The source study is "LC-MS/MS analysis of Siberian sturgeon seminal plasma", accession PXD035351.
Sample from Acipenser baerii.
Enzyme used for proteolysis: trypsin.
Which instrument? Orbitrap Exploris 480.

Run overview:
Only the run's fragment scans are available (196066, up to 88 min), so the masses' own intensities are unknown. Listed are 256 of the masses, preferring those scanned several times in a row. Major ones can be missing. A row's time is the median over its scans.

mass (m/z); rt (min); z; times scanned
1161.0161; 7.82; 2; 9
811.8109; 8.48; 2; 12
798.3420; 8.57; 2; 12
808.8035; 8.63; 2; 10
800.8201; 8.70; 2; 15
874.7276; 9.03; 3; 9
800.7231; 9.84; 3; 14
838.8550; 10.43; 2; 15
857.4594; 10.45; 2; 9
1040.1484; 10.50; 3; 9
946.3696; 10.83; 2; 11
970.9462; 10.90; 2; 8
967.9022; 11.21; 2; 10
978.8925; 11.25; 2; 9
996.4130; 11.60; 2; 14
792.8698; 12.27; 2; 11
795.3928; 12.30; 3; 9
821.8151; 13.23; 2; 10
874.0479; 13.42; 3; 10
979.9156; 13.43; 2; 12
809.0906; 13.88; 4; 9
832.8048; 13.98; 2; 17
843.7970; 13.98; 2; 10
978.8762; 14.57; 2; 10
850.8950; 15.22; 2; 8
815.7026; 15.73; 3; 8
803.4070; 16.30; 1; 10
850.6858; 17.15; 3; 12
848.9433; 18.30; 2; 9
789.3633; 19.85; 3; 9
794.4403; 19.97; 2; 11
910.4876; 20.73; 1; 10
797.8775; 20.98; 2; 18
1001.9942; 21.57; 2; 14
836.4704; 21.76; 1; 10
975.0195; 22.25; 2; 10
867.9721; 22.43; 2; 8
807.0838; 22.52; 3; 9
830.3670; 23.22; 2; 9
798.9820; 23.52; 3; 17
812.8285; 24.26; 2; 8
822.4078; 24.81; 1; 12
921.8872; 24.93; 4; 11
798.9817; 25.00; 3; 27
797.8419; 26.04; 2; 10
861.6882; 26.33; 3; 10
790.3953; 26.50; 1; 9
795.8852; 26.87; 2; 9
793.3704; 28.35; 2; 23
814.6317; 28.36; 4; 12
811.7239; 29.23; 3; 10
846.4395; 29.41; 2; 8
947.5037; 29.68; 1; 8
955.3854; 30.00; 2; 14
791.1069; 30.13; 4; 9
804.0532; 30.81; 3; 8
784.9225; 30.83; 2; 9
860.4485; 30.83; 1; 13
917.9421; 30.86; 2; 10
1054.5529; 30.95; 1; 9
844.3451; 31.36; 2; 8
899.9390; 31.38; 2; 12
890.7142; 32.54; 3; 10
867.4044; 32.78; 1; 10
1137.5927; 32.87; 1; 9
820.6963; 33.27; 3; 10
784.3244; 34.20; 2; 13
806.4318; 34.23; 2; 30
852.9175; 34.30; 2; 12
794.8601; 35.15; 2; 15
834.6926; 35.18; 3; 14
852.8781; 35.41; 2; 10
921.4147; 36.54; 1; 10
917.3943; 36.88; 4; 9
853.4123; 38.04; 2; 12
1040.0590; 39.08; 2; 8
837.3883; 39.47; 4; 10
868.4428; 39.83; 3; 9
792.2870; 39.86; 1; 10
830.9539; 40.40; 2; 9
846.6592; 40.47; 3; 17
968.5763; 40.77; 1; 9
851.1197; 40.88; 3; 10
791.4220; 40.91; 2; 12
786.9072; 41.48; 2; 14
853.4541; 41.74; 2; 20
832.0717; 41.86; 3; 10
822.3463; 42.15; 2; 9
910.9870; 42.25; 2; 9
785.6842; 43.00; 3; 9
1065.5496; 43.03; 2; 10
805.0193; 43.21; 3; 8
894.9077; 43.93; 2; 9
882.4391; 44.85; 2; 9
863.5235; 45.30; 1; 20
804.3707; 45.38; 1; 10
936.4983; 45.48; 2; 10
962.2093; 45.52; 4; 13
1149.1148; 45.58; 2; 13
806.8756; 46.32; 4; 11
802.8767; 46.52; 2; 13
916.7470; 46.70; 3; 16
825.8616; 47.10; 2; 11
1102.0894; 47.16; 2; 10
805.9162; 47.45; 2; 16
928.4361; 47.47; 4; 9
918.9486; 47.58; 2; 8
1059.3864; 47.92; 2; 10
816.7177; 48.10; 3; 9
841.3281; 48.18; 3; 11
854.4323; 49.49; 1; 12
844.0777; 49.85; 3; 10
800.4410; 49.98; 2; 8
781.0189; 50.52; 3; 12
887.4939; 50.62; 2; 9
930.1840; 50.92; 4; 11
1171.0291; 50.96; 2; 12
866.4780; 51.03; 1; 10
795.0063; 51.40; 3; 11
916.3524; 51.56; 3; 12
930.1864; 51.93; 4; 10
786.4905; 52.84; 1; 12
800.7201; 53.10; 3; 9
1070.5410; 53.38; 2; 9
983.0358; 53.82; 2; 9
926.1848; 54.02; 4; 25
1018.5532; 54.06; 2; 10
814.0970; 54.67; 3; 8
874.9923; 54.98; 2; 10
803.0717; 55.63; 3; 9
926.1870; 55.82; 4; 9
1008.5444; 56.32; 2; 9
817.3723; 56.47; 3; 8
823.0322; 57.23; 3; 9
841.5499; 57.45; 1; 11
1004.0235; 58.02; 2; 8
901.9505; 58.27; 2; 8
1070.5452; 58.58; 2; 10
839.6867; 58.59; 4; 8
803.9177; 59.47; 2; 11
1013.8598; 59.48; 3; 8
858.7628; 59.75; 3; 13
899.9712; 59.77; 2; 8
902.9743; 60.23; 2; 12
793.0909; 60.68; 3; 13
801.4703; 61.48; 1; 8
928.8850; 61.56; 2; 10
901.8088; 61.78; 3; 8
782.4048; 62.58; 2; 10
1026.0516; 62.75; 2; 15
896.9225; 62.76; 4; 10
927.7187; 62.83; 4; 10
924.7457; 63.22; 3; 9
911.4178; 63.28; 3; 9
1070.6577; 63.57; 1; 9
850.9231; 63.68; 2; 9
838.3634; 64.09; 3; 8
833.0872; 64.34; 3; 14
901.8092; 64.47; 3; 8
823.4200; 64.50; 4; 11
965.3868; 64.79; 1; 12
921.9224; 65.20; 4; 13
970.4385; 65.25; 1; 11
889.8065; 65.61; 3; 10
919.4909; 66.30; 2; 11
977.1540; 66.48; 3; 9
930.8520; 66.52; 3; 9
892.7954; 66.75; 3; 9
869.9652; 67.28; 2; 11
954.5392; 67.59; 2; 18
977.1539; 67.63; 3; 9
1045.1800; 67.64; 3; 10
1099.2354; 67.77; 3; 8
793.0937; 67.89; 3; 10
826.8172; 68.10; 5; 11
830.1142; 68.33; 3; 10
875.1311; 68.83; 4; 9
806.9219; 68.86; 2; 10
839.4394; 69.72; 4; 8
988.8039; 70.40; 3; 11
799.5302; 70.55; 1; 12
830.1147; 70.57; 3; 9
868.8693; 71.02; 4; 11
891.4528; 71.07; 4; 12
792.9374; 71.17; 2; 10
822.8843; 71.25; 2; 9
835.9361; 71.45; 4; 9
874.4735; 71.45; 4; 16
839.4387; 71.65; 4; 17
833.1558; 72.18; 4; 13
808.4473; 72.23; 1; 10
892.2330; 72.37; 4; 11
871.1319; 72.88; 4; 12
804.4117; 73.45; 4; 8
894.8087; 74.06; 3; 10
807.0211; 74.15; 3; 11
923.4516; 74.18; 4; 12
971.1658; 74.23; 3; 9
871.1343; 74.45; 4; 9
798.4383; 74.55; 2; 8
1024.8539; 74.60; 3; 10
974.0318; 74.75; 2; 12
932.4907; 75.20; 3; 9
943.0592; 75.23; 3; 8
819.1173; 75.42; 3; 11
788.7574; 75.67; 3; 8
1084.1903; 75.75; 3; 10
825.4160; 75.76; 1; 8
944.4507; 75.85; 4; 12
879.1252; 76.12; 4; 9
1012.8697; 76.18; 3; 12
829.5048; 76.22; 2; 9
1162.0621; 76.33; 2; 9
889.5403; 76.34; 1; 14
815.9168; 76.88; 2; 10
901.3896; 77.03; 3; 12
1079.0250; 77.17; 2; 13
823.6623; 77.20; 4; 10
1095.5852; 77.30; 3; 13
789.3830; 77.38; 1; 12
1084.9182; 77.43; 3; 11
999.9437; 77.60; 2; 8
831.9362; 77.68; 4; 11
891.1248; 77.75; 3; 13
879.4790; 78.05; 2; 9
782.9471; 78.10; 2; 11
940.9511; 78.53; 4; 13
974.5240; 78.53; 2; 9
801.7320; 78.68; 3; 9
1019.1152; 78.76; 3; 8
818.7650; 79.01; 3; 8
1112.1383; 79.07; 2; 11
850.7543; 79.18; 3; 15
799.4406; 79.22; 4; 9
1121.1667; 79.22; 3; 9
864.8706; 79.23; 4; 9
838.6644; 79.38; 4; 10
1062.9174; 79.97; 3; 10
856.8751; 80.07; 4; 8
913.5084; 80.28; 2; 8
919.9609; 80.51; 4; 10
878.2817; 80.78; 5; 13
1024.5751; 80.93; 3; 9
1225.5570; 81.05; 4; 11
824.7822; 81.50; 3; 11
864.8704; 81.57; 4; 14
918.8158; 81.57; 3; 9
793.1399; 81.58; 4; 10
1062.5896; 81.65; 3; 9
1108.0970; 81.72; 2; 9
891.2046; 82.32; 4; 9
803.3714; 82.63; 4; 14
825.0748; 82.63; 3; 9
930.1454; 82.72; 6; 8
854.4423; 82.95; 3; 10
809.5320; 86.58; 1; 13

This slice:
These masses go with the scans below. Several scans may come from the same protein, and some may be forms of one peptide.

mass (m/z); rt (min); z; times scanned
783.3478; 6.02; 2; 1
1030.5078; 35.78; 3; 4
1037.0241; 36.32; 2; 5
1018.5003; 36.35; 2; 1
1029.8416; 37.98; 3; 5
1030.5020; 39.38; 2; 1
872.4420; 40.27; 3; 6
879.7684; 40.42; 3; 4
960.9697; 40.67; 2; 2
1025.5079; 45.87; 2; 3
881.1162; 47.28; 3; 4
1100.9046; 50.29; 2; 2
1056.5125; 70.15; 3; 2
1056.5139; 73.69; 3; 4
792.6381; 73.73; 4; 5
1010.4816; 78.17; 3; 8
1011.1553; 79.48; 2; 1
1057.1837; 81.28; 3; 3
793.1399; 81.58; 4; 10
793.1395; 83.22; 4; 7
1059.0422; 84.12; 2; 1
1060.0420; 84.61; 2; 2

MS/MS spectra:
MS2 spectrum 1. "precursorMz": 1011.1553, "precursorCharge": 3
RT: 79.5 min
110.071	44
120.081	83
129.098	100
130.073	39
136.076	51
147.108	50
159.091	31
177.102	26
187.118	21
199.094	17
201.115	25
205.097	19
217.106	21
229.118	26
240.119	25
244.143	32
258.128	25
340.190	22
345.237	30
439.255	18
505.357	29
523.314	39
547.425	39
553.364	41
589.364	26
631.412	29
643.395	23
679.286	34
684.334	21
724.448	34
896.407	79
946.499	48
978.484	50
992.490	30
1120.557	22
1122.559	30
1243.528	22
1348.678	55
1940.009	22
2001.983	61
Rank 1: YASIC(mmts)QM(ox)N(deam)GIVPIVEPEILPDGDHDLK selected as M+2
ID confidence: 0.35
Close rivals: YASIC(mmts)QM(ox)NGIVPIVEPEILPDGDHDLK selected as M+3 [0.20]
From: Fructose-bisphosphate aldolase (Q76BD9, Acipenser baerii), if the peptide is right
Assignments (first sequence):
684.334: y6
896.407: y8
1122.559: y10
1348.678: y12
1243.528: b11
340.190: internal-PEI
439.255: internal-PIVE
110.071: H immonium
136.076: Y immonium

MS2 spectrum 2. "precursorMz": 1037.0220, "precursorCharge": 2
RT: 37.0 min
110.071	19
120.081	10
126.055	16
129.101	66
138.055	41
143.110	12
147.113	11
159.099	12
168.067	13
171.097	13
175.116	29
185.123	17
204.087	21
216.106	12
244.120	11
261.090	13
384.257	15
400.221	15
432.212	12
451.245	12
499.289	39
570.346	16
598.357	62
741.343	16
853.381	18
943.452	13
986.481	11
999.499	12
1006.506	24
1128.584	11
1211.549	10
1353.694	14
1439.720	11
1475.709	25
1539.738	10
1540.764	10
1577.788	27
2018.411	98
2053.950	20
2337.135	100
Rank 1: VDKGVVPLAGTDGETTTQGLD
ID confidence: 0.90
From: Fructose-bisphosphate aldolase (Q76BD9, Acipenser baerii)
Assignments:
432.212: y4
1475.709: y15
400.221: b4
499.289: b5
598.357: b6
1439.720: b15
1540.764: b16

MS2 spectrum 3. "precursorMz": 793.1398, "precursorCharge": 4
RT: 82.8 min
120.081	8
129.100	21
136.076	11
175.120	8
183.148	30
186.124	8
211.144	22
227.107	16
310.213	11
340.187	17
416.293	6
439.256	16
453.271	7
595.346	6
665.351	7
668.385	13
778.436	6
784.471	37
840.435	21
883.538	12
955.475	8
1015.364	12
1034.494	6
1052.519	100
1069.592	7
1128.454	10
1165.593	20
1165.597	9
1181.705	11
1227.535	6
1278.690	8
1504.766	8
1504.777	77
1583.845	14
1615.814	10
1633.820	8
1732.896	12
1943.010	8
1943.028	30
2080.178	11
Rank 1: YASIC(mmts)QMN(deam)GIVPIVEPEILPDGDHDLKR
ID confidence: 0.80
Close rivals: YASIC(mmts)Q(deam)MNGIVPIVEPEILPDGDHDLKR [0.10]
From: Fructose-bisphosphate aldolase (Q76BD9, Acipenser baerii)
Assignments (first sequence):
175.120: y1
416.293: y3
668.385: y5
840.435: y7
955.475: y8
1052.519: y9
1165.597: y10
1278.690: y11
1504.777: y13
1633.820: y14
1732.896: y15
1943.028: y17
1015.364: b9
1128.454: b10
1227.535: b11
1034.494: y9-H2O
1615.814: y14-H2O
1069.592: y19-NH3++
183.148: internal-PI-CO
211.144: internal-PI
310.213: internal-IVP
340.187: internal-PEI
439.256: internal-PIVE
453.271: internal-PEIL
665.351: internal-PIVEPE
136.076: Y immonium

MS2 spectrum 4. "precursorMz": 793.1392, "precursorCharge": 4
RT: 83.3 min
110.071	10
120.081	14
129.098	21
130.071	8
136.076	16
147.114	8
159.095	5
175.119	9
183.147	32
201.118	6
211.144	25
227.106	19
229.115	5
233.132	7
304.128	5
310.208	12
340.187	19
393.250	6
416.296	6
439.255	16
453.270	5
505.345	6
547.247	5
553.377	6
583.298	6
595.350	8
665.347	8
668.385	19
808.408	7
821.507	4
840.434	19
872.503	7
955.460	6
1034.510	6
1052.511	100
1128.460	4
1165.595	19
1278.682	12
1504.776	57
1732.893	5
Rank 1: YASIC(mmts)QMN(deam)GIVPIVEPEILPDGDHDLKR
ID confidence: 0.85
From: Fructose-bisphosphate aldolase (Q76BD9, Acipenser baerii)
Assignments:
175.119: y1
416.296: y3
668.385: y5
840.434: y7
955.460: y8
1052.511: y9
1165.595: y10
583.298: y10++
1278.682: y11
1504.776: y13
1732.893: y15
1128.460: b10
1034.510: y9-H2O
808.408: y14-H2O++
304.128: b3-H2O
183.147: internal-PI-CO
211.144: internal-PI
340.187: internal-PEI
439.255: internal-PIVE
453.270: internal-PEIL
665.347: internal-PIVEPE
110.071: H immonium
136.076: Y immonium

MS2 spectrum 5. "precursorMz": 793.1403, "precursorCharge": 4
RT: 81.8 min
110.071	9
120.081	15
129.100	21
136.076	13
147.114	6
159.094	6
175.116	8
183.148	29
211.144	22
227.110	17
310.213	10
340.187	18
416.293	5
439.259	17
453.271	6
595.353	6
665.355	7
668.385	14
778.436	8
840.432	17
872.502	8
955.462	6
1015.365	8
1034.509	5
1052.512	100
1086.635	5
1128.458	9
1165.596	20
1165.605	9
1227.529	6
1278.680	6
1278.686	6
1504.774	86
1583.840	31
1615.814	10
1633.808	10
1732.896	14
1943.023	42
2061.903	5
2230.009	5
The same precursor as scan 4. Shared peaks include scan 4's y5, y7, y8, y9, y10, y11, y13 and y15.
Rank 1: YASIC(mmts)QMN(deam)GIVPIVEPEILPDGDHDLKR
ID confidence: 0.85
Close rivals: YASIC(mmts)Q(deam)MNGIVPIVEPEILPDGDHDLKR [0.10]
From: Fructose-bisphosphate aldolase (Q76BD9, Acipenser baerii)
Assignments (first sequence):
175.116: y1
416.293: y3
668.385: y5
840.432: y7
955.462: y8
1052.512: y9
1165.596: y10
1278.680: y11
1504.774: y13
1633.808: y14
1732.896: y15
1943.023: y17
1015.365: b9
1128.458: b10
1227.529: b11
1034.509: y9-H2O
1615.814: y14-H2O
183.148: internal-PI-CO
211.144: internal-PI
310.213: internal-IVP
340.187: internal-PEI
439.259: internal-PIVE
453.271: internal-PEIL
665.355: internal-PIVEPE
110.071: H immonium
136.076: Y immonium

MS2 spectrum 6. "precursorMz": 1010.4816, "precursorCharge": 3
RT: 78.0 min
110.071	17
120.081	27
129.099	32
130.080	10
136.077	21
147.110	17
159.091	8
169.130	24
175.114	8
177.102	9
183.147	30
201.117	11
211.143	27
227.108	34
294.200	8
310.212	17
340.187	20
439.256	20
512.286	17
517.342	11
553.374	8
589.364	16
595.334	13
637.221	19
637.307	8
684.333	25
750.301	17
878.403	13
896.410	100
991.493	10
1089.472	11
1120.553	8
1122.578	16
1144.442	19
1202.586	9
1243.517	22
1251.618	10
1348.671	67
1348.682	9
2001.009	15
Rank 1: YASIC(mmts)QM(ox)N(deam)GIVPIVEPEILPDGDHDLK
ID confidence: 0.85
From: Fructose-bisphosphate aldolase (Q76BD9, Acipenser baerii)
Assignments:
147.110: y1
512.286: y4
684.333: y6
896.410: y8
1122.578: y10
1251.618: y11
1348.671: y12
1144.442: b10
1243.517: b11
878.403: y8-H2O
991.493: y9-H2O
211.143: internal-PI
310.212: internal-IVP
340.187: internal-PEI
439.256: internal-PIVE
637.221: internal-PDGDHD
110.071: H immonium
136.077: Y immonium

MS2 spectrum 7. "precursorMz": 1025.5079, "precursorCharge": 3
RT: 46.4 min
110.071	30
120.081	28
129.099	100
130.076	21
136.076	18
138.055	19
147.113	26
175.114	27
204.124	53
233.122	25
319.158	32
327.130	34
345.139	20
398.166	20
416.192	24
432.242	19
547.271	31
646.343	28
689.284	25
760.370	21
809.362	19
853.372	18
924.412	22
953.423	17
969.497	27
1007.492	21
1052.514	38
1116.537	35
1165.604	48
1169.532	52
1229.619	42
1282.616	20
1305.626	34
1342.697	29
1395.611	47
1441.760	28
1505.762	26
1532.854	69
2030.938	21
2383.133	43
Rank 1: ALSDHHVYLEGTLLKPN(deam)MVTAGQAC(mmts)TQK selected as M+2
ID confidence: 0.55
From: a variant or close relative of Fructose-bisphosphate aldolase (Q76BD9, Acipenser baerii), if the peptide is right
Assignments:
147.113: y1
953.423: y9
1395.611: y13
760.370: b7
1305.626: b12-H2O
110.071: H immonium
136.076: Y immonium

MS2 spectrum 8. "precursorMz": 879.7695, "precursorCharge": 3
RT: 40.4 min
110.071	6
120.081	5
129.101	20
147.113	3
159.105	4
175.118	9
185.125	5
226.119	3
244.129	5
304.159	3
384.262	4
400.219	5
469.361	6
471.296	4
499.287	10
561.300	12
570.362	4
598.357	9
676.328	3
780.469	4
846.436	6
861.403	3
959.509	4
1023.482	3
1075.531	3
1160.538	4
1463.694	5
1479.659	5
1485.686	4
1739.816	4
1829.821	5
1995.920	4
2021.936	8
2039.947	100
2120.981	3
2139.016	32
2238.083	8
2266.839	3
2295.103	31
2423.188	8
Relative to scan 2, the neutral mass is about 564.26 Da heavier. Shared peaks include that scan's b4, b5 and b6. Shifted by that mass: that scan's y15 to 2039.947 (y20 here).
Rank 1: VDKGVVPLAGTDGETTTQGLDGLSER plus a sodium ion in place of a proton (+21.982 Da), site not determined
ID confidence: 0.90
From: Fructose-bisphosphate aldolase (Q76BD9, Acipenser baerii)
Assignments:
175.118: y1
304.159: y2
561.300: y5
676.328: y6
846.436: y8
1075.531: y10
1463.694: y14
1829.821: y18
2039.947: y20
2139.016: y21
2238.083: y22
2295.103: y23
2423.188: y24
400.219: b4
499.287: b5
598.357: b6
244.129: y4-NH3++
2021.936: y20-H2O
2120.981: y21-H2O
570.362: a6
384.262: internal-KGVV

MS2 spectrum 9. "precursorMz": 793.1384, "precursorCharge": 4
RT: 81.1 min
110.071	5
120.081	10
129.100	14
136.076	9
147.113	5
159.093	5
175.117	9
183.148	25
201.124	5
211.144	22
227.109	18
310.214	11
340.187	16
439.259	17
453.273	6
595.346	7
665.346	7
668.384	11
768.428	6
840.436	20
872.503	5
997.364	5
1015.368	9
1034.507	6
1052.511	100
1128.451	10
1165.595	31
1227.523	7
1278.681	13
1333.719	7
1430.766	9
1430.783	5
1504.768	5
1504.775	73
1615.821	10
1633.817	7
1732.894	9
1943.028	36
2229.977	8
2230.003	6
The same precursor as scan 4, but 2 min earlier. Shared peaks include scan 4's y1, y5, y7, y9, y10, y11, y13 and y15.
Rank 1: YASIC(mmts)QMN(deam)GIVPIVEPEILPDGDHDLKR
ID confidence: 0.80
Close rivals: YASIC(mmts)Q(deam)MNGIVPIVEPEILPDGDHDLKR [0.10]
From: Fructose-bisphosphate aldolase (Q76BD9, Acipenser baerii)
Assignments (first sequence):
175.117: y1
668.384: y5
840.436: y7
1052.511: y9
1165.595: y10
1278.681: y11
1504.775: y13
1633.817: y14
1732.894: y15
1943.028: y17
1015.368: b9
1128.451: b10
1227.523: b11
1034.507: y9-H2O
1615.821: y14-H2O
997.364: b9-H2O
183.148: internal-PI-CO
201.124: internal-SI
211.144: internal-PI
310.214: internal-IVP
340.187: internal-PEI
453.273: internal-PEIL
665.346: internal-PIVEPE
110.071: H immonium
136.076: Y immonium

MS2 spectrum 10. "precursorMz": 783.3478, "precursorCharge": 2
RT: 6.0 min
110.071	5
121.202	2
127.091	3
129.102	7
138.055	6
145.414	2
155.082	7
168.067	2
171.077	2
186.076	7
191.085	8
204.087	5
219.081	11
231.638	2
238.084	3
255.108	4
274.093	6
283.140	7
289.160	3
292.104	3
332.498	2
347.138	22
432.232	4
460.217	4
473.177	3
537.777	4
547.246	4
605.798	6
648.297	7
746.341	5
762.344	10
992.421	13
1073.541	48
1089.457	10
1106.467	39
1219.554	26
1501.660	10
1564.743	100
Rank 1: M(ox)AQINTENTEENR
ID confidence: 0.99
From: Fructose-bisphosphate aldolase (Q76BD9, Acipenser baerii)
Assignments:
289.160: y2
547.246: y4
648.297: y5
762.344: y6
992.421: y8
1106.467: y9
1219.554: y10
219.081: b2
347.138: b3
460.217: b4
1089.457: y9-NH3
155.082: b2-CH4SO
283.140: b3-CH4SO
191.085: a2

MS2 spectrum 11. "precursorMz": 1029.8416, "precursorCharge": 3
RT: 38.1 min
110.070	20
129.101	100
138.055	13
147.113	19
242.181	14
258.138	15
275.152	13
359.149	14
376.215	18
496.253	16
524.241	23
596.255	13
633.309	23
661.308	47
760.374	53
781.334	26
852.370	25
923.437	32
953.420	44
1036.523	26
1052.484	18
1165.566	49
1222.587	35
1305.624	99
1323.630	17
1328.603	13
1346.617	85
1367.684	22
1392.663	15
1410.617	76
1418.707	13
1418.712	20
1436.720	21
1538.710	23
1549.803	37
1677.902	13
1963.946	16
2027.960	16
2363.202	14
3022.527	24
Rank 1: ALSDHHVYLEGTLLKPNM(ox)VTAGQAC(mmts)TQK
ID confidence: 0.70
Close rivals: ALSDHHVYLEGTLLKP(ox)NMVTAGQAC(mmts)TQK [0.05]
From: a variant or close relative of Fructose-bisphosphate aldolase (Q76BD9, Acipenser baerii), if the peptide is right
Assignments (first sequence):
147.113: y1
376.215: y3
596.255: y5
781.334: y7
852.370: y8
953.420: y9
1052.484: y10
1410.617: y13
1538.710: y14
661.308: b6
760.374: b7
923.437: b8
1036.523: b9
1165.566: b10
1222.587: b11
1323.630: b12
1436.720: b13
1549.803: b14
1677.902: b15
129.101: y1-H2O
1346.617: y13-CH4SO
2363.202: y22-CH4SO
1305.624: b12-H2O
1418.707: b13-H2O
633.309: a6
110.070: H immonium

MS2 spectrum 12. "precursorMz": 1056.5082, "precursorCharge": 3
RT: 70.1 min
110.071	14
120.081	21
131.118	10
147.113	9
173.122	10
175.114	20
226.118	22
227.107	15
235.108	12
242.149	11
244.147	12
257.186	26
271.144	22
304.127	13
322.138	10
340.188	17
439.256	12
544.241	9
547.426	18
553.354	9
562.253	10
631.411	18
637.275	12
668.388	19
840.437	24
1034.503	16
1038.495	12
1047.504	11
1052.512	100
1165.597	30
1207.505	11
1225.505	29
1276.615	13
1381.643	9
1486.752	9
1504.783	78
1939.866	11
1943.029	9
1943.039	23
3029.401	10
Rank 1: YASIC(mmts)Q(deam)QN(deam)GIVPIVEPEILPDGDHDLKR
ID confidence: 0.40
Close rivals: YASIC(mmts)QQ(deam)N(deam)GIVPIVEPEILPDGDHDLKR [0.35]; YASIC(mmts)Q(deam)QNGIVPIVEPEILPDGDHDLKR selected as M+1 [0.05]; YASIC(mmts)Q(deam)Q(deam)NGIVPIVEPEILPDGDHDLKR [0.05]
From: a variant or close relative of Fructose-bisphosphate aldolase (Q76BD9, Acipenser baerii)
Assignments (first sequence):
668.388: y5
840.437: y7
1052.512: y9
1165.597: y10
1504.783: y13
1943.029: y17
235.108: b2
322.138: b3
1225.505: b11
1034.503: y9-H2O
1486.752: y13-H2O
304.127: b3-H2O
1207.505: b11-H2O
340.188: internal-PEI
439.256: internal-PIVE
110.071: H immonium

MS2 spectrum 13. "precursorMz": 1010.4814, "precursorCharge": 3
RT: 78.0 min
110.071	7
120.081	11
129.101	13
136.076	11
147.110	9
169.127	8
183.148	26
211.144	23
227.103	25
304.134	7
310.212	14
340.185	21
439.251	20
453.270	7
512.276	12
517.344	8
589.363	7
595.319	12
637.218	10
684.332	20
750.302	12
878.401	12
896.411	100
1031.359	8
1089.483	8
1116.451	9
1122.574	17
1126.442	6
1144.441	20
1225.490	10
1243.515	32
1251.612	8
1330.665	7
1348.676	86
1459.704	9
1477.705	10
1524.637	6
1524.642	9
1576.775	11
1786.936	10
The same precursor as scan 6 and at about the same time. Recurring here: scan 6's b10, b11, y4, y6, y8, y10, y11 and y12.
Rank 1: YASIC(mmts)QM(ox)N(deam)GIVPIVEPEILPDGDHDLK
ID confidence: 0.75
Close rivals: YASIC(mmts)Q(deam)M(ox)NGIVPIVEPEILPDGDHDLK [0.10]
From: Fructose-bisphosphate aldolase (Q76BD9, Acipenser baerii)
Assignments (first sequence):
512.276: y4
684.332: y6
896.411: y8
1122.574: y10
1251.612: y11
1348.676: y12
1477.705: y13
1576.775: y14
1786.936: y16
1031.359: b9
1144.441: b10
1243.515: b11
129.101: y1-H2O
878.401: y8-H2O
1330.665: y12-H2O
1459.704: y13-H2O
304.134: b3-H2O
1126.442: b10-H2O
1225.490: b11-H2O
1116.451: a10
183.148: internal-PI-CO
211.144: internal-PI
227.103: internal-EP
310.212: internal-IVP
340.185: internal-PEI
439.251: internal-PIVE
453.270: internal-PEIL
637.218: internal-PDGDHD
110.071: H immonium
136.076: Y immonium

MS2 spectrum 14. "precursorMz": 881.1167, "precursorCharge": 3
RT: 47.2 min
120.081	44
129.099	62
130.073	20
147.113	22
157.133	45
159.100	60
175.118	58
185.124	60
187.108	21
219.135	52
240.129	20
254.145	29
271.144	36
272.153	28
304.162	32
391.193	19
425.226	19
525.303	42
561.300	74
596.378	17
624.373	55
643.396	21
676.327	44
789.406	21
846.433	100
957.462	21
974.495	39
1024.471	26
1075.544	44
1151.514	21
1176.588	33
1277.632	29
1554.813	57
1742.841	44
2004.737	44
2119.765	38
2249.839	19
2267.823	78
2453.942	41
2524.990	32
Against scan 8, this peptide measures about 4.04 Da heavier. The peaks in common include scan 8's y1, y2, y5, y6, y8 and y10.
Rank 1: (+26)-VDKGVVPLAGTDGETTTQGLDGLSER
ID confidence: 0.80
From: Fructose-bisphosphate aldolase (Q76BD9, Acipenser baerii), if the peptide is right
Assignments:
175.118: y1
304.162: y2
391.193: y3
561.300: y5
676.327: y6
789.406: y7
846.433: y8
974.495: y9
1075.544: y10
1176.588: y11
1277.632: y12
525.303: b5
624.373: b6
957.462: y9-NH3
596.378: a6

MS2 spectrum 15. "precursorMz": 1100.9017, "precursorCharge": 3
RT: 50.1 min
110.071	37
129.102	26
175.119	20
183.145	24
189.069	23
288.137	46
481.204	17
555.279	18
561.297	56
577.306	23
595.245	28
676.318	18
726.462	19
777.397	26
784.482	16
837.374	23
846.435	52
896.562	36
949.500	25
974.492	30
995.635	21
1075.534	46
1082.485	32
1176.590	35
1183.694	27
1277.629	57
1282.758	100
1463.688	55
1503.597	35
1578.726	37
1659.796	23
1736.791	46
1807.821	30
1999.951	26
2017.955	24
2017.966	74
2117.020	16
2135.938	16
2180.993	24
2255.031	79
Rank 1: GMVVGIKVDKGVVPLAGTDGETTTQGLDGLSER selected as M+1
ID confidence: 0.99
From: Fructose-bisphosphate aldolase (Q76BD9, Acipenser baerii)
Assignments:
175.119: y1
561.297: y5
676.318: y6
846.435: y8
974.492: y9
1075.534: y10
1176.590: y11
1277.629: y12
1463.688: y14
1578.726: y15
1736.791: y17
1807.821: y18
2017.966: y20
2117.020: y21
189.069: b2
288.137: b3
784.482: b8
1183.694: b12
1282.758: b13
1999.951: y20-H2O
555.279: internal-PLAGTD

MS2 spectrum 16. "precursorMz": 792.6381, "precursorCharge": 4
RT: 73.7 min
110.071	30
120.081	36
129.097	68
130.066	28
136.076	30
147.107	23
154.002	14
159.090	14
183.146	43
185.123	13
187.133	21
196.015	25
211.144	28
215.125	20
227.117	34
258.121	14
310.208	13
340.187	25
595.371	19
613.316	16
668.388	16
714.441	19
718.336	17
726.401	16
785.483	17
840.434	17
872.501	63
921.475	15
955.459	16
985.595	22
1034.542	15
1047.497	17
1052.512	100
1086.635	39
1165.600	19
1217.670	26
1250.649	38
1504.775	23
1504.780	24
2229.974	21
Rank 1: YASIC(mmts)Q(deam)QN(deam)GIVPIVEPEILPDGDHDLKR
ID confidence: 0.25
Close rivals: YASIC(mmts)QQ(deam)N(deam)GIVPIVEPEILPDGDHDLKR [0.25]
From: a variant or close relative of Fructose-bisphosphate aldolase (Q76BD9, Acipenser baerii), if the peptide is right
Assignments (first sequence):
668.388: y5
840.434: y7
955.459: y8
1052.512: y9
1165.600: y10
1504.775: y13
340.187: internal-PEI
110.071: H immonium
136.076: Y immonium

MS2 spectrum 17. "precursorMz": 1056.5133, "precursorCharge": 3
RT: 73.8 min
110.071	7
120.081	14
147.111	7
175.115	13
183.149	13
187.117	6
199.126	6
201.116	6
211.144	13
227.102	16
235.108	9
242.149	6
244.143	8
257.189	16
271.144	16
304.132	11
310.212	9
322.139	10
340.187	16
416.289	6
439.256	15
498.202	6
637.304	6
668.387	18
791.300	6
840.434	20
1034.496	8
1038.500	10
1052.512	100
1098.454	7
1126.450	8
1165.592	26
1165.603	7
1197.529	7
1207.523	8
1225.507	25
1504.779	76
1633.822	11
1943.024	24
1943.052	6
Rank 1: YASIC(mmts)Q(deam)QN(deam)GIVPIVEPEILPDGDHDLKR
ID confidence: 0.45
Close rivals: YASIC(mmts)QQ(deam)N(deam)GIVPIVEPEILPDGDHDLKR [0.40]; YASIC(mmts)Q(deam)Q(deam)NGIVPIVEPEILPDGDHDLKR [0.05]
From: a variant or close relative of Fructose-bisphosphate aldolase (Q76BD9, Acipenser baerii)
Assignments (first sequence):
668.387: y5
840.434: y7
1052.512: y9
1165.592: y10
1504.779: y13
1633.822: y14
1943.024: y17
235.108: b2
322.139: b3
1126.450: b10
1034.496: y9-H2O
304.132: b3-H2O
1207.523: b11-H2O
1098.454: a10
183.149: internal-PI-CO
211.144: internal-PI
227.102: internal-EP
310.212: internal-IVP
340.187: internal-PEI
439.256: internal-PIVE
110.071: H immonium

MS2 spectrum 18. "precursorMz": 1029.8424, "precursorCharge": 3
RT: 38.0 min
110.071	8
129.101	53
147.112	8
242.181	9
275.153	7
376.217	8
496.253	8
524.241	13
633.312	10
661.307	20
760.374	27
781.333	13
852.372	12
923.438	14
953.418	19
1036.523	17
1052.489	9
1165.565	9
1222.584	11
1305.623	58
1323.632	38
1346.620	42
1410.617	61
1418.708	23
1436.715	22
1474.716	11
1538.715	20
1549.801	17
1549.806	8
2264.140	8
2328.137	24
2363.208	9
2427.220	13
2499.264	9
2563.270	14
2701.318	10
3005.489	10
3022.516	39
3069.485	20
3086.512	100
Rank 1: ALSDHHVYLEGTLLKPNM(ox)VTAGQAC(mmts)TQK
ID confidence: 0.70
From: a variant or close relative of Fructose-bisphosphate aldolase (Q76BD9, Acipenser baerii), if the peptide is right
Assignments:
147.112: y1
376.217: y3
781.333: y7
852.372: y8
953.418: y9
1052.489: y10
1410.617: y13
1538.715: y14
2328.137: y21
2427.220: y22
2701.318: y24
524.241: b5
661.307: b6
760.374: b7
923.438: b8
1036.523: b9
1165.565: b10
1222.584: b11
1323.632: b12
1436.715: b13
1549.801: b14
129.101: y1-H2O
1346.620: y13-CH4SO
1474.716: y14-CH4SO
2264.140: y21-CH4SO
2363.208: y22-CH4SO
1305.623: b12-H2O
1418.708: b13-H2O
496.253: a5
633.312: a6
110.071: H immonium

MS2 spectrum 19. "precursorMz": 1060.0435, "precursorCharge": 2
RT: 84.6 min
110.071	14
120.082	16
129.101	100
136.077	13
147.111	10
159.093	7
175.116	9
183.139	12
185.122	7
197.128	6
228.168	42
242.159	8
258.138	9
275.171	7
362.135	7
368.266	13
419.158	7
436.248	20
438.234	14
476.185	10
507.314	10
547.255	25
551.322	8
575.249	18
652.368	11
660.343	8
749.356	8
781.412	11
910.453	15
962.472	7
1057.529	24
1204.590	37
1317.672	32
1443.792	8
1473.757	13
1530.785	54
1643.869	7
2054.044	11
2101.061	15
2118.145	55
Rank 1: VKPC(triox)IGGVIFFEETLYQK
ID confidence: 0.80
From: Fructose-bisphosphate aldolase (Q76BD9, Acipenser baerii), if the peptide is right
Assignments:
147.111: y1
275.171: y2
438.234: y3
551.322: y4
652.368: y5
781.412: y6
910.453: y7
1057.529: y8
1204.590: y9
1317.672: y10
1473.757: y12
1530.785: y13
1643.869: y14
228.168: b2
129.101: y1-H2O
362.135: internal-PC(triox)I
419.158: internal-PC(triox)IG
476.185: internal-PC(triox)IGG
575.249: internal-PC(triox)IGGV
120.082: F immonium
136.077: Y immonium

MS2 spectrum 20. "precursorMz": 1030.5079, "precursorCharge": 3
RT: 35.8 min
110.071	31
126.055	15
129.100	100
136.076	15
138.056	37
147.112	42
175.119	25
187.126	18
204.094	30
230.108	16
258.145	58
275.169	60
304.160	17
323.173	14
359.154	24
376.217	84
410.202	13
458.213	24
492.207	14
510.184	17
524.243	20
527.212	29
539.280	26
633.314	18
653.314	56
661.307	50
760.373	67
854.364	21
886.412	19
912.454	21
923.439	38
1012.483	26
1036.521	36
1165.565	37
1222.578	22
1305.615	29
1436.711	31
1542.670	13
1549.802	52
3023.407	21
Rank 1: ALSDHHVYLEGTLLKPNM(ox)VTAGQAC(mmts)TQK selected as M+2
ID confidence: 0.75
Close rivals: ALSDHHVYLEGTLLKPN(deam)M(ox)VTAGQAC(mmts)TQK selected as M+1 [0.10]
From: a variant or close relative of Fructose-bisphosphate aldolase (Q76BD9, Acipenser baerii)
Assignments (first sequence):
147.112: y1
275.169: y2
376.217: y3
524.243: b5
661.307: b6
760.373: b7
923.439: b8
1036.521: b9
1165.565: b10
1222.578: b11
1436.711: b13
1549.802: b14
129.100: y1-H2O
258.145: y2-NH3
1305.615: b12-H2O
653.314: b12-H2O++
110.071: H immonium
136.076: Y immonium

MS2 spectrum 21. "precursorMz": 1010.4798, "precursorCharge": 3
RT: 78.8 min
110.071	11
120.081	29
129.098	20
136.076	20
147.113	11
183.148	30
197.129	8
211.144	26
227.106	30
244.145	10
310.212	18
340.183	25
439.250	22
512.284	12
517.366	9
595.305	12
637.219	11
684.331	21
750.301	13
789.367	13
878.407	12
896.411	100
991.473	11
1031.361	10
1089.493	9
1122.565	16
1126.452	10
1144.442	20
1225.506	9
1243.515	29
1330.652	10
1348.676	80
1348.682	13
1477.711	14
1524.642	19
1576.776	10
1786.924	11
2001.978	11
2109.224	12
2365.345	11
The same precursor as scan 6. Recurring here: that scan's b10, b11, y1, y4, y6, y8, y10 and y12.
Rank 1: YASIC(mmts)QM(ox)N(deam)GIVPIVEPEILPDGDHDLK
ID confidence: 0.80
Close rivals: YASIC(mmts)Q(deam)M(ox)NGIVPIVEPEILPDGDHDLK [0.10]
From: Fructose-bisphosphate aldolase (Q76BD9, Acipenser baerii)
Assignments (first sequence):
147.113: y1
512.284: y4
684.331: y6
896.411: y8
1122.565: y10
1348.676: y12
1477.711: y13
1576.776: y14
1786.924: y16
1031.361: b9
1144.442: b10
1243.515: b11
878.407: y8-H2O
991.473: y9-H2O
1330.652: y12-H2O
1225.506: b11-H2O
183.148: internal-PI-CO
197.129: internal-VP
211.144: internal-PI
310.212: internal-IVP
637.219: internal-PDGDHD
110.071: H immonium
136.076: Y immonium

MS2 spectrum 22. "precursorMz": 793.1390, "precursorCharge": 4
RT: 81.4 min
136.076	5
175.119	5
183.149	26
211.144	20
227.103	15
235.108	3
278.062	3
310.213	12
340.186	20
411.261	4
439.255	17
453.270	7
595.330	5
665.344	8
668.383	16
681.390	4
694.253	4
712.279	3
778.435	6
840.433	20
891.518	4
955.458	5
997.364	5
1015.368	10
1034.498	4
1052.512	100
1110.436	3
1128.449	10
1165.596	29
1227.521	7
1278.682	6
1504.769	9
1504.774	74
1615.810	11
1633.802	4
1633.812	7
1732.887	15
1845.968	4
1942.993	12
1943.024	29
Same precursor as scan 4, but 2 min earlier. The peaks in common include scan 4's y5, y7, y8, y9, y10, y11, y13 and y15.
Rank 1: YASIC(mmts)QMN(deam)GIVPIVEPEILPDGDHDLKR
ID confidence: 0.90
From: Fructose-bisphosphate aldolase (Q76BD9, Acipenser baerii)
Assignments:
175.119: y1
668.383: y5
840.433: y7
955.458: y8
1052.512: y9
1165.596: y10
1278.682: y11
1504.774: y13
1633.812: y14
1732.887: y15
1845.968: y16
1943.024: y17
235.108: b2
712.279: b6
1015.368: b9
1128.449: b10
1227.521: b11
1034.498: y9-H2O
1615.810: y14-H2O
997.364: b9-H2O
1110.436: b10-H2O
183.149: internal-PI-CO
211.144: internal-PI
227.103: internal-EP
278.062: internal-C(mmts)Q
310.213: internal-IVP
340.186: internal-PEI
439.255: internal-PIVE
453.270: internal-PEIL
136.076: Y immonium

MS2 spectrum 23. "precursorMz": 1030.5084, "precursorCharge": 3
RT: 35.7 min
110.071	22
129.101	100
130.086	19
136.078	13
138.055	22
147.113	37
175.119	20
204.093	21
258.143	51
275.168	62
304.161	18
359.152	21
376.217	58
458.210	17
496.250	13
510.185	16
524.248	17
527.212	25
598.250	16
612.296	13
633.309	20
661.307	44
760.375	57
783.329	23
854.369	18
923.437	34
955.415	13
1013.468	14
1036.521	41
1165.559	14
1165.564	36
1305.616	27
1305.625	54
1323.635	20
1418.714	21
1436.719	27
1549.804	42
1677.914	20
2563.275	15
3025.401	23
Rank 1: ALSDHHVYLEGTLLKPNM(ox)VTAGQAC(triox)TQK
ID confidence: 0.85
From: a variant or close relative of Fructose-bisphosphate aldolase (Q76BD9, Acipenser baerii)
Assignments:
147.113: y1
275.168: y2
376.217: y3
527.212: y4
598.250: y5
783.329: y7
854.369: y8
955.415: y9
524.248: b5
661.307: b6
760.375: b7
923.437: b8
1036.521: b9
1165.564: b10
1323.635: b12
1436.719: b13
1549.804: b14
129.101: y1-H2O
130.086: y1-NH3
258.143: y2-NH3
510.185: y4-NH3
1305.625: b12-H2O
1418.714: b13-H2O
496.250: a5
633.309: a6
458.210: internal-PNM(ox)V
110.071: H immonium
136.078: Y immonium

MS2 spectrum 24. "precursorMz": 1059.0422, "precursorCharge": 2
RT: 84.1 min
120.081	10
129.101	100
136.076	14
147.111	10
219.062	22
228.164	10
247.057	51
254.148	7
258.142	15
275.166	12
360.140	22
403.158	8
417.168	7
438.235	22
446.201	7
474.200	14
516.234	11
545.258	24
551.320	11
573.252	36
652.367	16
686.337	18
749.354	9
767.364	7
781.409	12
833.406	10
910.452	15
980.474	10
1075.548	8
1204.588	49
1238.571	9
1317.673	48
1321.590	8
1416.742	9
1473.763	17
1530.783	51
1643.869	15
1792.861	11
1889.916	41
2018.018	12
Rank 1: VKPC(mmts)IGGVIFFEETLYQK
ID confidence: 0.99
From: Fructose-bisphosphate aldolase (Q76BD9, Acipenser baerii)
Assignments:
147.111: y1
438.235: y3
551.320: y4
652.367: y5
781.409: y6
910.452: y7
1204.588: y9
1317.673: y10
1416.742: y11
1473.763: y12
1530.783: y13
1643.869: y14
1792.861: y15
1889.916: y16
2018.018: y17
129.101: y1-H2O
258.142: y2-NH3
219.062: internal-PC(mmts)-CO
247.057: internal-PC(mmts)
360.140: internal-PC(mmts)I
573.252: internal-PC(mmts)IGGV
120.081: F immonium
136.076: Y immonium

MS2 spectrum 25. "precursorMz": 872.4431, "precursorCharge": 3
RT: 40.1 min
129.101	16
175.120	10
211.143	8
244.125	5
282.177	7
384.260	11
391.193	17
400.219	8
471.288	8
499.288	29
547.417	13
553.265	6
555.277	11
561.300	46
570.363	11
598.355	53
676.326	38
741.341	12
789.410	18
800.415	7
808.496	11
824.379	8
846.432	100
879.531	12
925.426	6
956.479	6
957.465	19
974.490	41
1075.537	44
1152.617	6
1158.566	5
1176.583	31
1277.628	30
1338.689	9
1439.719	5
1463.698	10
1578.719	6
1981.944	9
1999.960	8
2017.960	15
Relative to scan 8, this peptide measures about 21.98 Da lighter. Recurring here: scan 8's b5, b6, y1, y5, y6, y8, y10 and y14. Moved by the same mass: scan 8's y20 to 2017.960.
Rank 1: VDKGVVPLAGTDGETTTQGLDGLSER
ID confidence: 0.99
From: Fructose-bisphosphate aldolase (Q76BD9, Acipenser baerii)
Assignments:
175.120: y1
391.193: y3
561.300: y5
676.326: y6
789.410: y7
846.432: y8
974.490: y9
1075.537: y10
1176.583: y11
1277.628: y12
1463.698: y14
1578.719: y15
2017.960: y20
400.219: b4
499.288: b5
598.355: b6
808.496: b8
879.531: b9
1152.617: b12
1338.689: b14
956.479: y9-H2O
957.465: y9-NH3
1158.566: y11-H2O
1999.960: y20-H2O
570.363: a6
211.143: internal-PL
384.260: internal-KGVV
555.277: internal-PLAGTD

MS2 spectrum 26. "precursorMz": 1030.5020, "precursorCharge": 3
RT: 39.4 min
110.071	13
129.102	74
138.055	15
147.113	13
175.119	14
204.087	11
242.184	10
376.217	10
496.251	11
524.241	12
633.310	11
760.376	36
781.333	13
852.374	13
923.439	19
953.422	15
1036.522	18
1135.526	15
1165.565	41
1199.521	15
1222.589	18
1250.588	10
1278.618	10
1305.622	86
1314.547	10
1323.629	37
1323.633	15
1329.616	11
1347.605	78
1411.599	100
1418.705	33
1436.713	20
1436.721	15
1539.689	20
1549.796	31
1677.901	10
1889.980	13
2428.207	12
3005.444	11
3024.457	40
Rank 1: ALSDHHVYLEGTLLKPN(deam)M(ox)VTAGQAC(mmts)TQK selected as M+1
ID confidence: 0.90
From: a variant or close relative of Fructose-bisphosphate aldolase (Q76BD9, Acipenser baerii)
Assignments:
147.113: y1
376.217: y3
781.333: y7
852.374: y8
953.422: y9
1199.521: y11
1314.547: y12
1411.599: y13
1539.689: y14
2428.207: y22
524.241: b5
760.376: b7
923.439: b8
1036.522: b9
1165.565: b10
1222.589: b11
1323.633: b12
1436.713: b13
1549.796: b14
1677.901: b15
1889.980: b17
129.102: y1-H2O
1135.526: y11-CH4SO
1347.605: y13-CH4SO
1305.622: b12-H2O
1418.705: b13-H2O
496.251: a5
242.184: internal-LK
110.071: H immonium

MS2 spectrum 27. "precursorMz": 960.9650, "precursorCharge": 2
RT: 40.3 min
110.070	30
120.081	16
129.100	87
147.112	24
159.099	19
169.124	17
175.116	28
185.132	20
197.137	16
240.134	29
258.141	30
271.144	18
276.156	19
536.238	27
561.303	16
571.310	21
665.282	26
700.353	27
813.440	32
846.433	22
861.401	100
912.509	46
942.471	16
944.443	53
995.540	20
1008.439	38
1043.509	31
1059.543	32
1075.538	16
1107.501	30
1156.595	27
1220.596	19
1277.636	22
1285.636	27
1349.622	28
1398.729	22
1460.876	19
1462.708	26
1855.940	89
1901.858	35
Relative to scan 25, the neutral mass is about 694.39 Da lighter. Recurring here: scan 25's y1, y5, y8, y10 and y12.
Rank 1: LAGTDGETTTQGLDGLSER
ID confidence: 0.85
From: Fructose-bisphosphate aldolase (Q76BD9, Acipenser baerii)
Assignments:
175.116: y1
561.303: y5
846.433: y8
1075.538: y10
1277.636: y12
185.132: b2

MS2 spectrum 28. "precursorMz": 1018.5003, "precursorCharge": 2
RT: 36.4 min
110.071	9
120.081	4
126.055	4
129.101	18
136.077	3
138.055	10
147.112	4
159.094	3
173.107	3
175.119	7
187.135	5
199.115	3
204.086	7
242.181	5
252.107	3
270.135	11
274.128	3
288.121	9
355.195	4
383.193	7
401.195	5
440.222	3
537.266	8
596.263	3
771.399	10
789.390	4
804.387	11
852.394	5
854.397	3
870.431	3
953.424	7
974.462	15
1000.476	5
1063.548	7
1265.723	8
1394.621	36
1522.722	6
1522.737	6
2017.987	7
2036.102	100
Rank 1: EGTLLKPNMVTAGQAC(mmts)TQK
ID confidence: 0.90
From: a variant or close relative of Fructose-bisphosphate aldolase (Q76BD9, Acipenser baerii)
Assignments:
147.112: y1
596.263: y5
953.424: y9
1394.621: y13
1522.722: y14
288.121: b3
383.193: b4-H2O

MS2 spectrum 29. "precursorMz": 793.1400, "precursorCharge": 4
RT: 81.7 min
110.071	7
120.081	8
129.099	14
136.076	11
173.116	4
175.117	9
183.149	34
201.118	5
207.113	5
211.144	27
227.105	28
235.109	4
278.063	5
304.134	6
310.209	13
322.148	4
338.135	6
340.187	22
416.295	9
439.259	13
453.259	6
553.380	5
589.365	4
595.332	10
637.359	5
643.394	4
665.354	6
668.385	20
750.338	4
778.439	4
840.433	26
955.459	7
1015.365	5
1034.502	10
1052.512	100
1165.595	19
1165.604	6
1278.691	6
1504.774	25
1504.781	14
The same precursor as scan 5 and at about the same time. Recurring here: scan 5's y3, y5, y7, y8, y9, y10, y11 and y13.
Rank 1: YASIC(mmts)QMN(deam)GIVPIVEPEILPDGDHDLKR
ID confidence: 0.80
Close rivals: YASIC(mmts)Q(deam)MNGIVPIVEPEILPDGDHDLKR [0.05]
From: Fructose-bisphosphate aldolase (Q76BD9, Acipenser baerii)
Assignments (first sequence):
175.117: y1
416.295: y3
668.385: y5
840.433: y7
955.459: y8
1052.512: y9
1165.595: y10
1278.691: y11
1504.774: y13
235.109: b2
1015.365: b9
1034.502: y9-H2O
304.134: b3-H2O
207.113: a2
183.149: internal-PI-CO
211.144: internal-PI
227.105: internal-EP
278.063: internal-C(mmts)Q
340.187: internal-PEI
665.354: internal-PIVEPE
110.071: H immonium
136.076: Y immonium

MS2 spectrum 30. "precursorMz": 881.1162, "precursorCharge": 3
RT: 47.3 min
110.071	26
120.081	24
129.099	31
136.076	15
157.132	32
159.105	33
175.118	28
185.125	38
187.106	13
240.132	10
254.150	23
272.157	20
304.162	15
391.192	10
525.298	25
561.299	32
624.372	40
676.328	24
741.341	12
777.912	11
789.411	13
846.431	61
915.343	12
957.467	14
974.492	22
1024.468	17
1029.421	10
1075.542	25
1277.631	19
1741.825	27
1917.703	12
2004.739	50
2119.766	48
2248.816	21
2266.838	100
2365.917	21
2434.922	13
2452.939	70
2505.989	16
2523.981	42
Rank 1: (+26)-VDKGVVPLAGTDGETTTQGLDGLSER
ID confidence: 0.35
From: Fructose-bisphosphate aldolase (Q76BD9, Acipenser baerii), if the peptide is right
Assignments:
175.118: y1
304.162: y2
391.192: y3
561.299: y5
676.328: y6
789.411: y7
846.431: y8
974.492: y9
1075.542: y10
1277.631: y12
525.298: b5
624.372: b6
957.467: y9-NH3
254.150: b5-H2O++

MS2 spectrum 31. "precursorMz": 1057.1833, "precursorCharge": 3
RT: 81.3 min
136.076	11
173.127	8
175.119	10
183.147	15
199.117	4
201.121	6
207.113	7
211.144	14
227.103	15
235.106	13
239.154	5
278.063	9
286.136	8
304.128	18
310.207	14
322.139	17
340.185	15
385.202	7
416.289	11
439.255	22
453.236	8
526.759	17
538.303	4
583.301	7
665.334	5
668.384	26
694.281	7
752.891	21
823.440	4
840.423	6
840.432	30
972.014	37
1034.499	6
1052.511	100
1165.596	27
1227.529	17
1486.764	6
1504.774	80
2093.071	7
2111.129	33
The same neutral mass as scan 4, at another charge, but 2 min earlier. Shared peaks include that scan's y1, y5, y7, y9, y10, y10++ and y13.
Rank 1: YASIC(mmts)QMN(deam)GIVPIVEPEILPDGDHDLKR
ID confidence: 0.80
From: Fructose-bisphosphate aldolase (Q76BD9, Acipenser baerii), if the peptide is right
Assignments:
175.119: y1
668.384: y5
840.432: y7
1052.511: y9
526.759: y9++
1165.596: y10
583.301: y10++
1504.774: y13
752.891: y13++
972.014: y17++
235.106: b2
322.139: b3
1227.529: b11
1034.499: y9-H2O
1486.764: y13-H2O
304.128: b3-H2O
207.113: a2
173.127: internal-SI-CO
183.147: internal-PI-CO
201.121: internal-SI
211.144: internal-PI
227.103: internal-EP
278.063: internal-C(mmts)Q
340.185: internal-PEI
439.255: internal-PIVE
136.076: Y immonium

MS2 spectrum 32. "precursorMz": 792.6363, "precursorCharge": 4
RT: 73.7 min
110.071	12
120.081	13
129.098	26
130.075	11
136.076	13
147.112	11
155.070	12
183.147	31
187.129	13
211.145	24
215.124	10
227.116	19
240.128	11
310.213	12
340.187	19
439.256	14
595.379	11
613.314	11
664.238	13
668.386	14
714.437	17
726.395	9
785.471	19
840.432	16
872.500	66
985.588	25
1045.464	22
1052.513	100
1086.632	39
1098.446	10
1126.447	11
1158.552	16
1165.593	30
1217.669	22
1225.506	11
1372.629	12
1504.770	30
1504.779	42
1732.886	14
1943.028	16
Rank 1: YASIC(mmts)Q(deam)QN(deam)GIVPIVEPEILPDGDHDLKR
ID confidence: 0.40
Close rivals: YASIC(mmts)QQ(deam)N(deam)GIVPIVEPEILPDGDHDLKR [0.40]
From: a variant or close relative of Fructose-bisphosphate aldolase (Q76BD9, Acipenser baerii)
Assignments (first sequence):
668.386: y5
840.432: y7
1052.513: y9
1165.593: y10
1504.779: y13
1732.886: y15
1943.028: y17
1126.447: b10
1225.506: b11
310.213: internal-IVP
340.187: internal-PEI
439.256: internal-PIVE
110.071: H immonium
136.076: Y immonium

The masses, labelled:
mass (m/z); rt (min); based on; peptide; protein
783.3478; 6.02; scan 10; M(ox)AQINTENTEENR; Fructose-bisphosphate aldolase (Q76BD9)
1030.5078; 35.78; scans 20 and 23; ALSDHHVYLEGTLLKPNM(ox)VTAGQAC(triox)TQK; a variant or close relative of Fructose-bisphosphate aldolase (Q76BD9)
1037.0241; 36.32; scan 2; VDKGVVPLAGTDGETTTQGLD; Fructose-bisphosphate aldolase (Q76BD9)
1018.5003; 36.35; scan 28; EGTLLKPNMVTAGQAC(mmts)TQK; a variant or close relative of Fructose-bisphosphate aldolase (Q76BD9)
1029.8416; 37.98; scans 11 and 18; ALSDHHVYLEGTLLKPNM(ox)VTAGQAC(mmts)TQK (uncertain); a variant or close relative of Fructose-bisphosphate aldolase (Q76BD9), if the peptide is right
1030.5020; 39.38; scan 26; ALSDHHVYLEGTLLKPN(deam)M(ox)VTAGQAC(mmts)TQK selected as M+1; a variant or close relative of Fructose-bisphosphate aldolase (Q76BD9)
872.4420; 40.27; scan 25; VDKGVVPLAGTDGETTTQGLDGLSER; Fructose-bisphosphate aldolase (Q76BD9)
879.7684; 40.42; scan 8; VDKGVVPLAGTDGETTTQGLDGLSER with a sodium ion in place of a proton (+21.982 Da) (unlocalised); Fructose-bisphosphate aldolase (Q76BD9)
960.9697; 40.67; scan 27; LAGTDGETTTQGLDGLSER; Fructose-bisphosphate aldolase (Q76BD9)
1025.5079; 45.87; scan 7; ALSDHHVYLEGTLLKPN(deam)MVTAGQAC(mmts)TQK selected as M+2 (uncertain); a variant or close relative of Fructose-bisphosphate aldolase (Q76BD9), if the peptide is right
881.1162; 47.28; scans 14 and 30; (+26)-VDKGVVPLAGTDGETTTQGLDGLSER (uncertain); Fructose-bisphosphate aldolase (Q76BD9), if the peptide is right
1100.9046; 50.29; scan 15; GMVVGIKVDKGVVPLAGTDGETTTQGLDGLSER selected as M+1; Fructose-bisphosphate aldolase (Q76BD9)
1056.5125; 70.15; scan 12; YASIC(mmts)Q(deam)QN(deam)GIVPIVEPEILPDGDHDLKR (modification uncertain); a variant or close relative of Fructose-bisphosphate aldolase (Q76BD9)
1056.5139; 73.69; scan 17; YASIC(mmts)Q(deam)QN(deam)GIVPIVEPEILPDGDHDLKR (site uncertain); a variant or close relative of Fructose-bisphosphate aldolase (Q76BD9)
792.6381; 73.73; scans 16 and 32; YASIC(mmts)Q(deam)QN(deam)GIVPIVEPEILPDGDHDLKR (site uncertain); a variant or close relative of Fructose-bisphosphate aldolase (Q76BD9)
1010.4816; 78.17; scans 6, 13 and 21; YASIC(mmts)QM(ox)N(deam)GIVPIVEPEILPDGDHDLK; Fructose-bisphosphate aldolase (Q76BD9)
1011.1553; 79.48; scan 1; YASIC(mmts)QM(ox)N(deam)GIVPIVEPEILPDGDHDLK selected as M+2 (only a guess); Fructose-bisphosphate aldolase (Q76BD9), if the peptide is right
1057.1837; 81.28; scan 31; YASIC(mmts)QMN(deam)GIVPIVEPEILPDGDHDLKR (uncertain); Fructose-bisphosphate aldolase (Q76BD9), if the peptide is right
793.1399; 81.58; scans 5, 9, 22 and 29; YASIC(mmts)QMN(deam)GIVPIVEPEILPDGDHDLKR; Fructose-bisphosphate aldolase (Q76BD9)
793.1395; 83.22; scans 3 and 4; YASIC(mmts)QMN(deam)GIVPIVEPEILPDGDHDLKR; Fructose-bisphosphate aldolase (Q76BD9)
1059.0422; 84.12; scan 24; VKPC(mmts)IGGVIFFEETLYQK; Fructose-bisphosphate aldolase (Q76BD9)
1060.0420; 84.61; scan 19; VKPC(triox)IGGVIFFEETLYQK (uncertain); Fructose-bisphosphate aldolase (Q76BD9), if the peptide is right

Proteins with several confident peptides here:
- Scans 2, 3, 4, 5, 6, 8, 9, 10, 12, 13, 15, 17, 20, 21, 22, 23, 24, 25, 26, 27, 28, 29 and 32: 11 peptides of Fructose-bisphosphate aldolase (Q76BD9, Acipenser baerii) or of its close relatives. Scans 1, 7, 11, 14, 16, 18, 19, 30 and 31 may belong here too.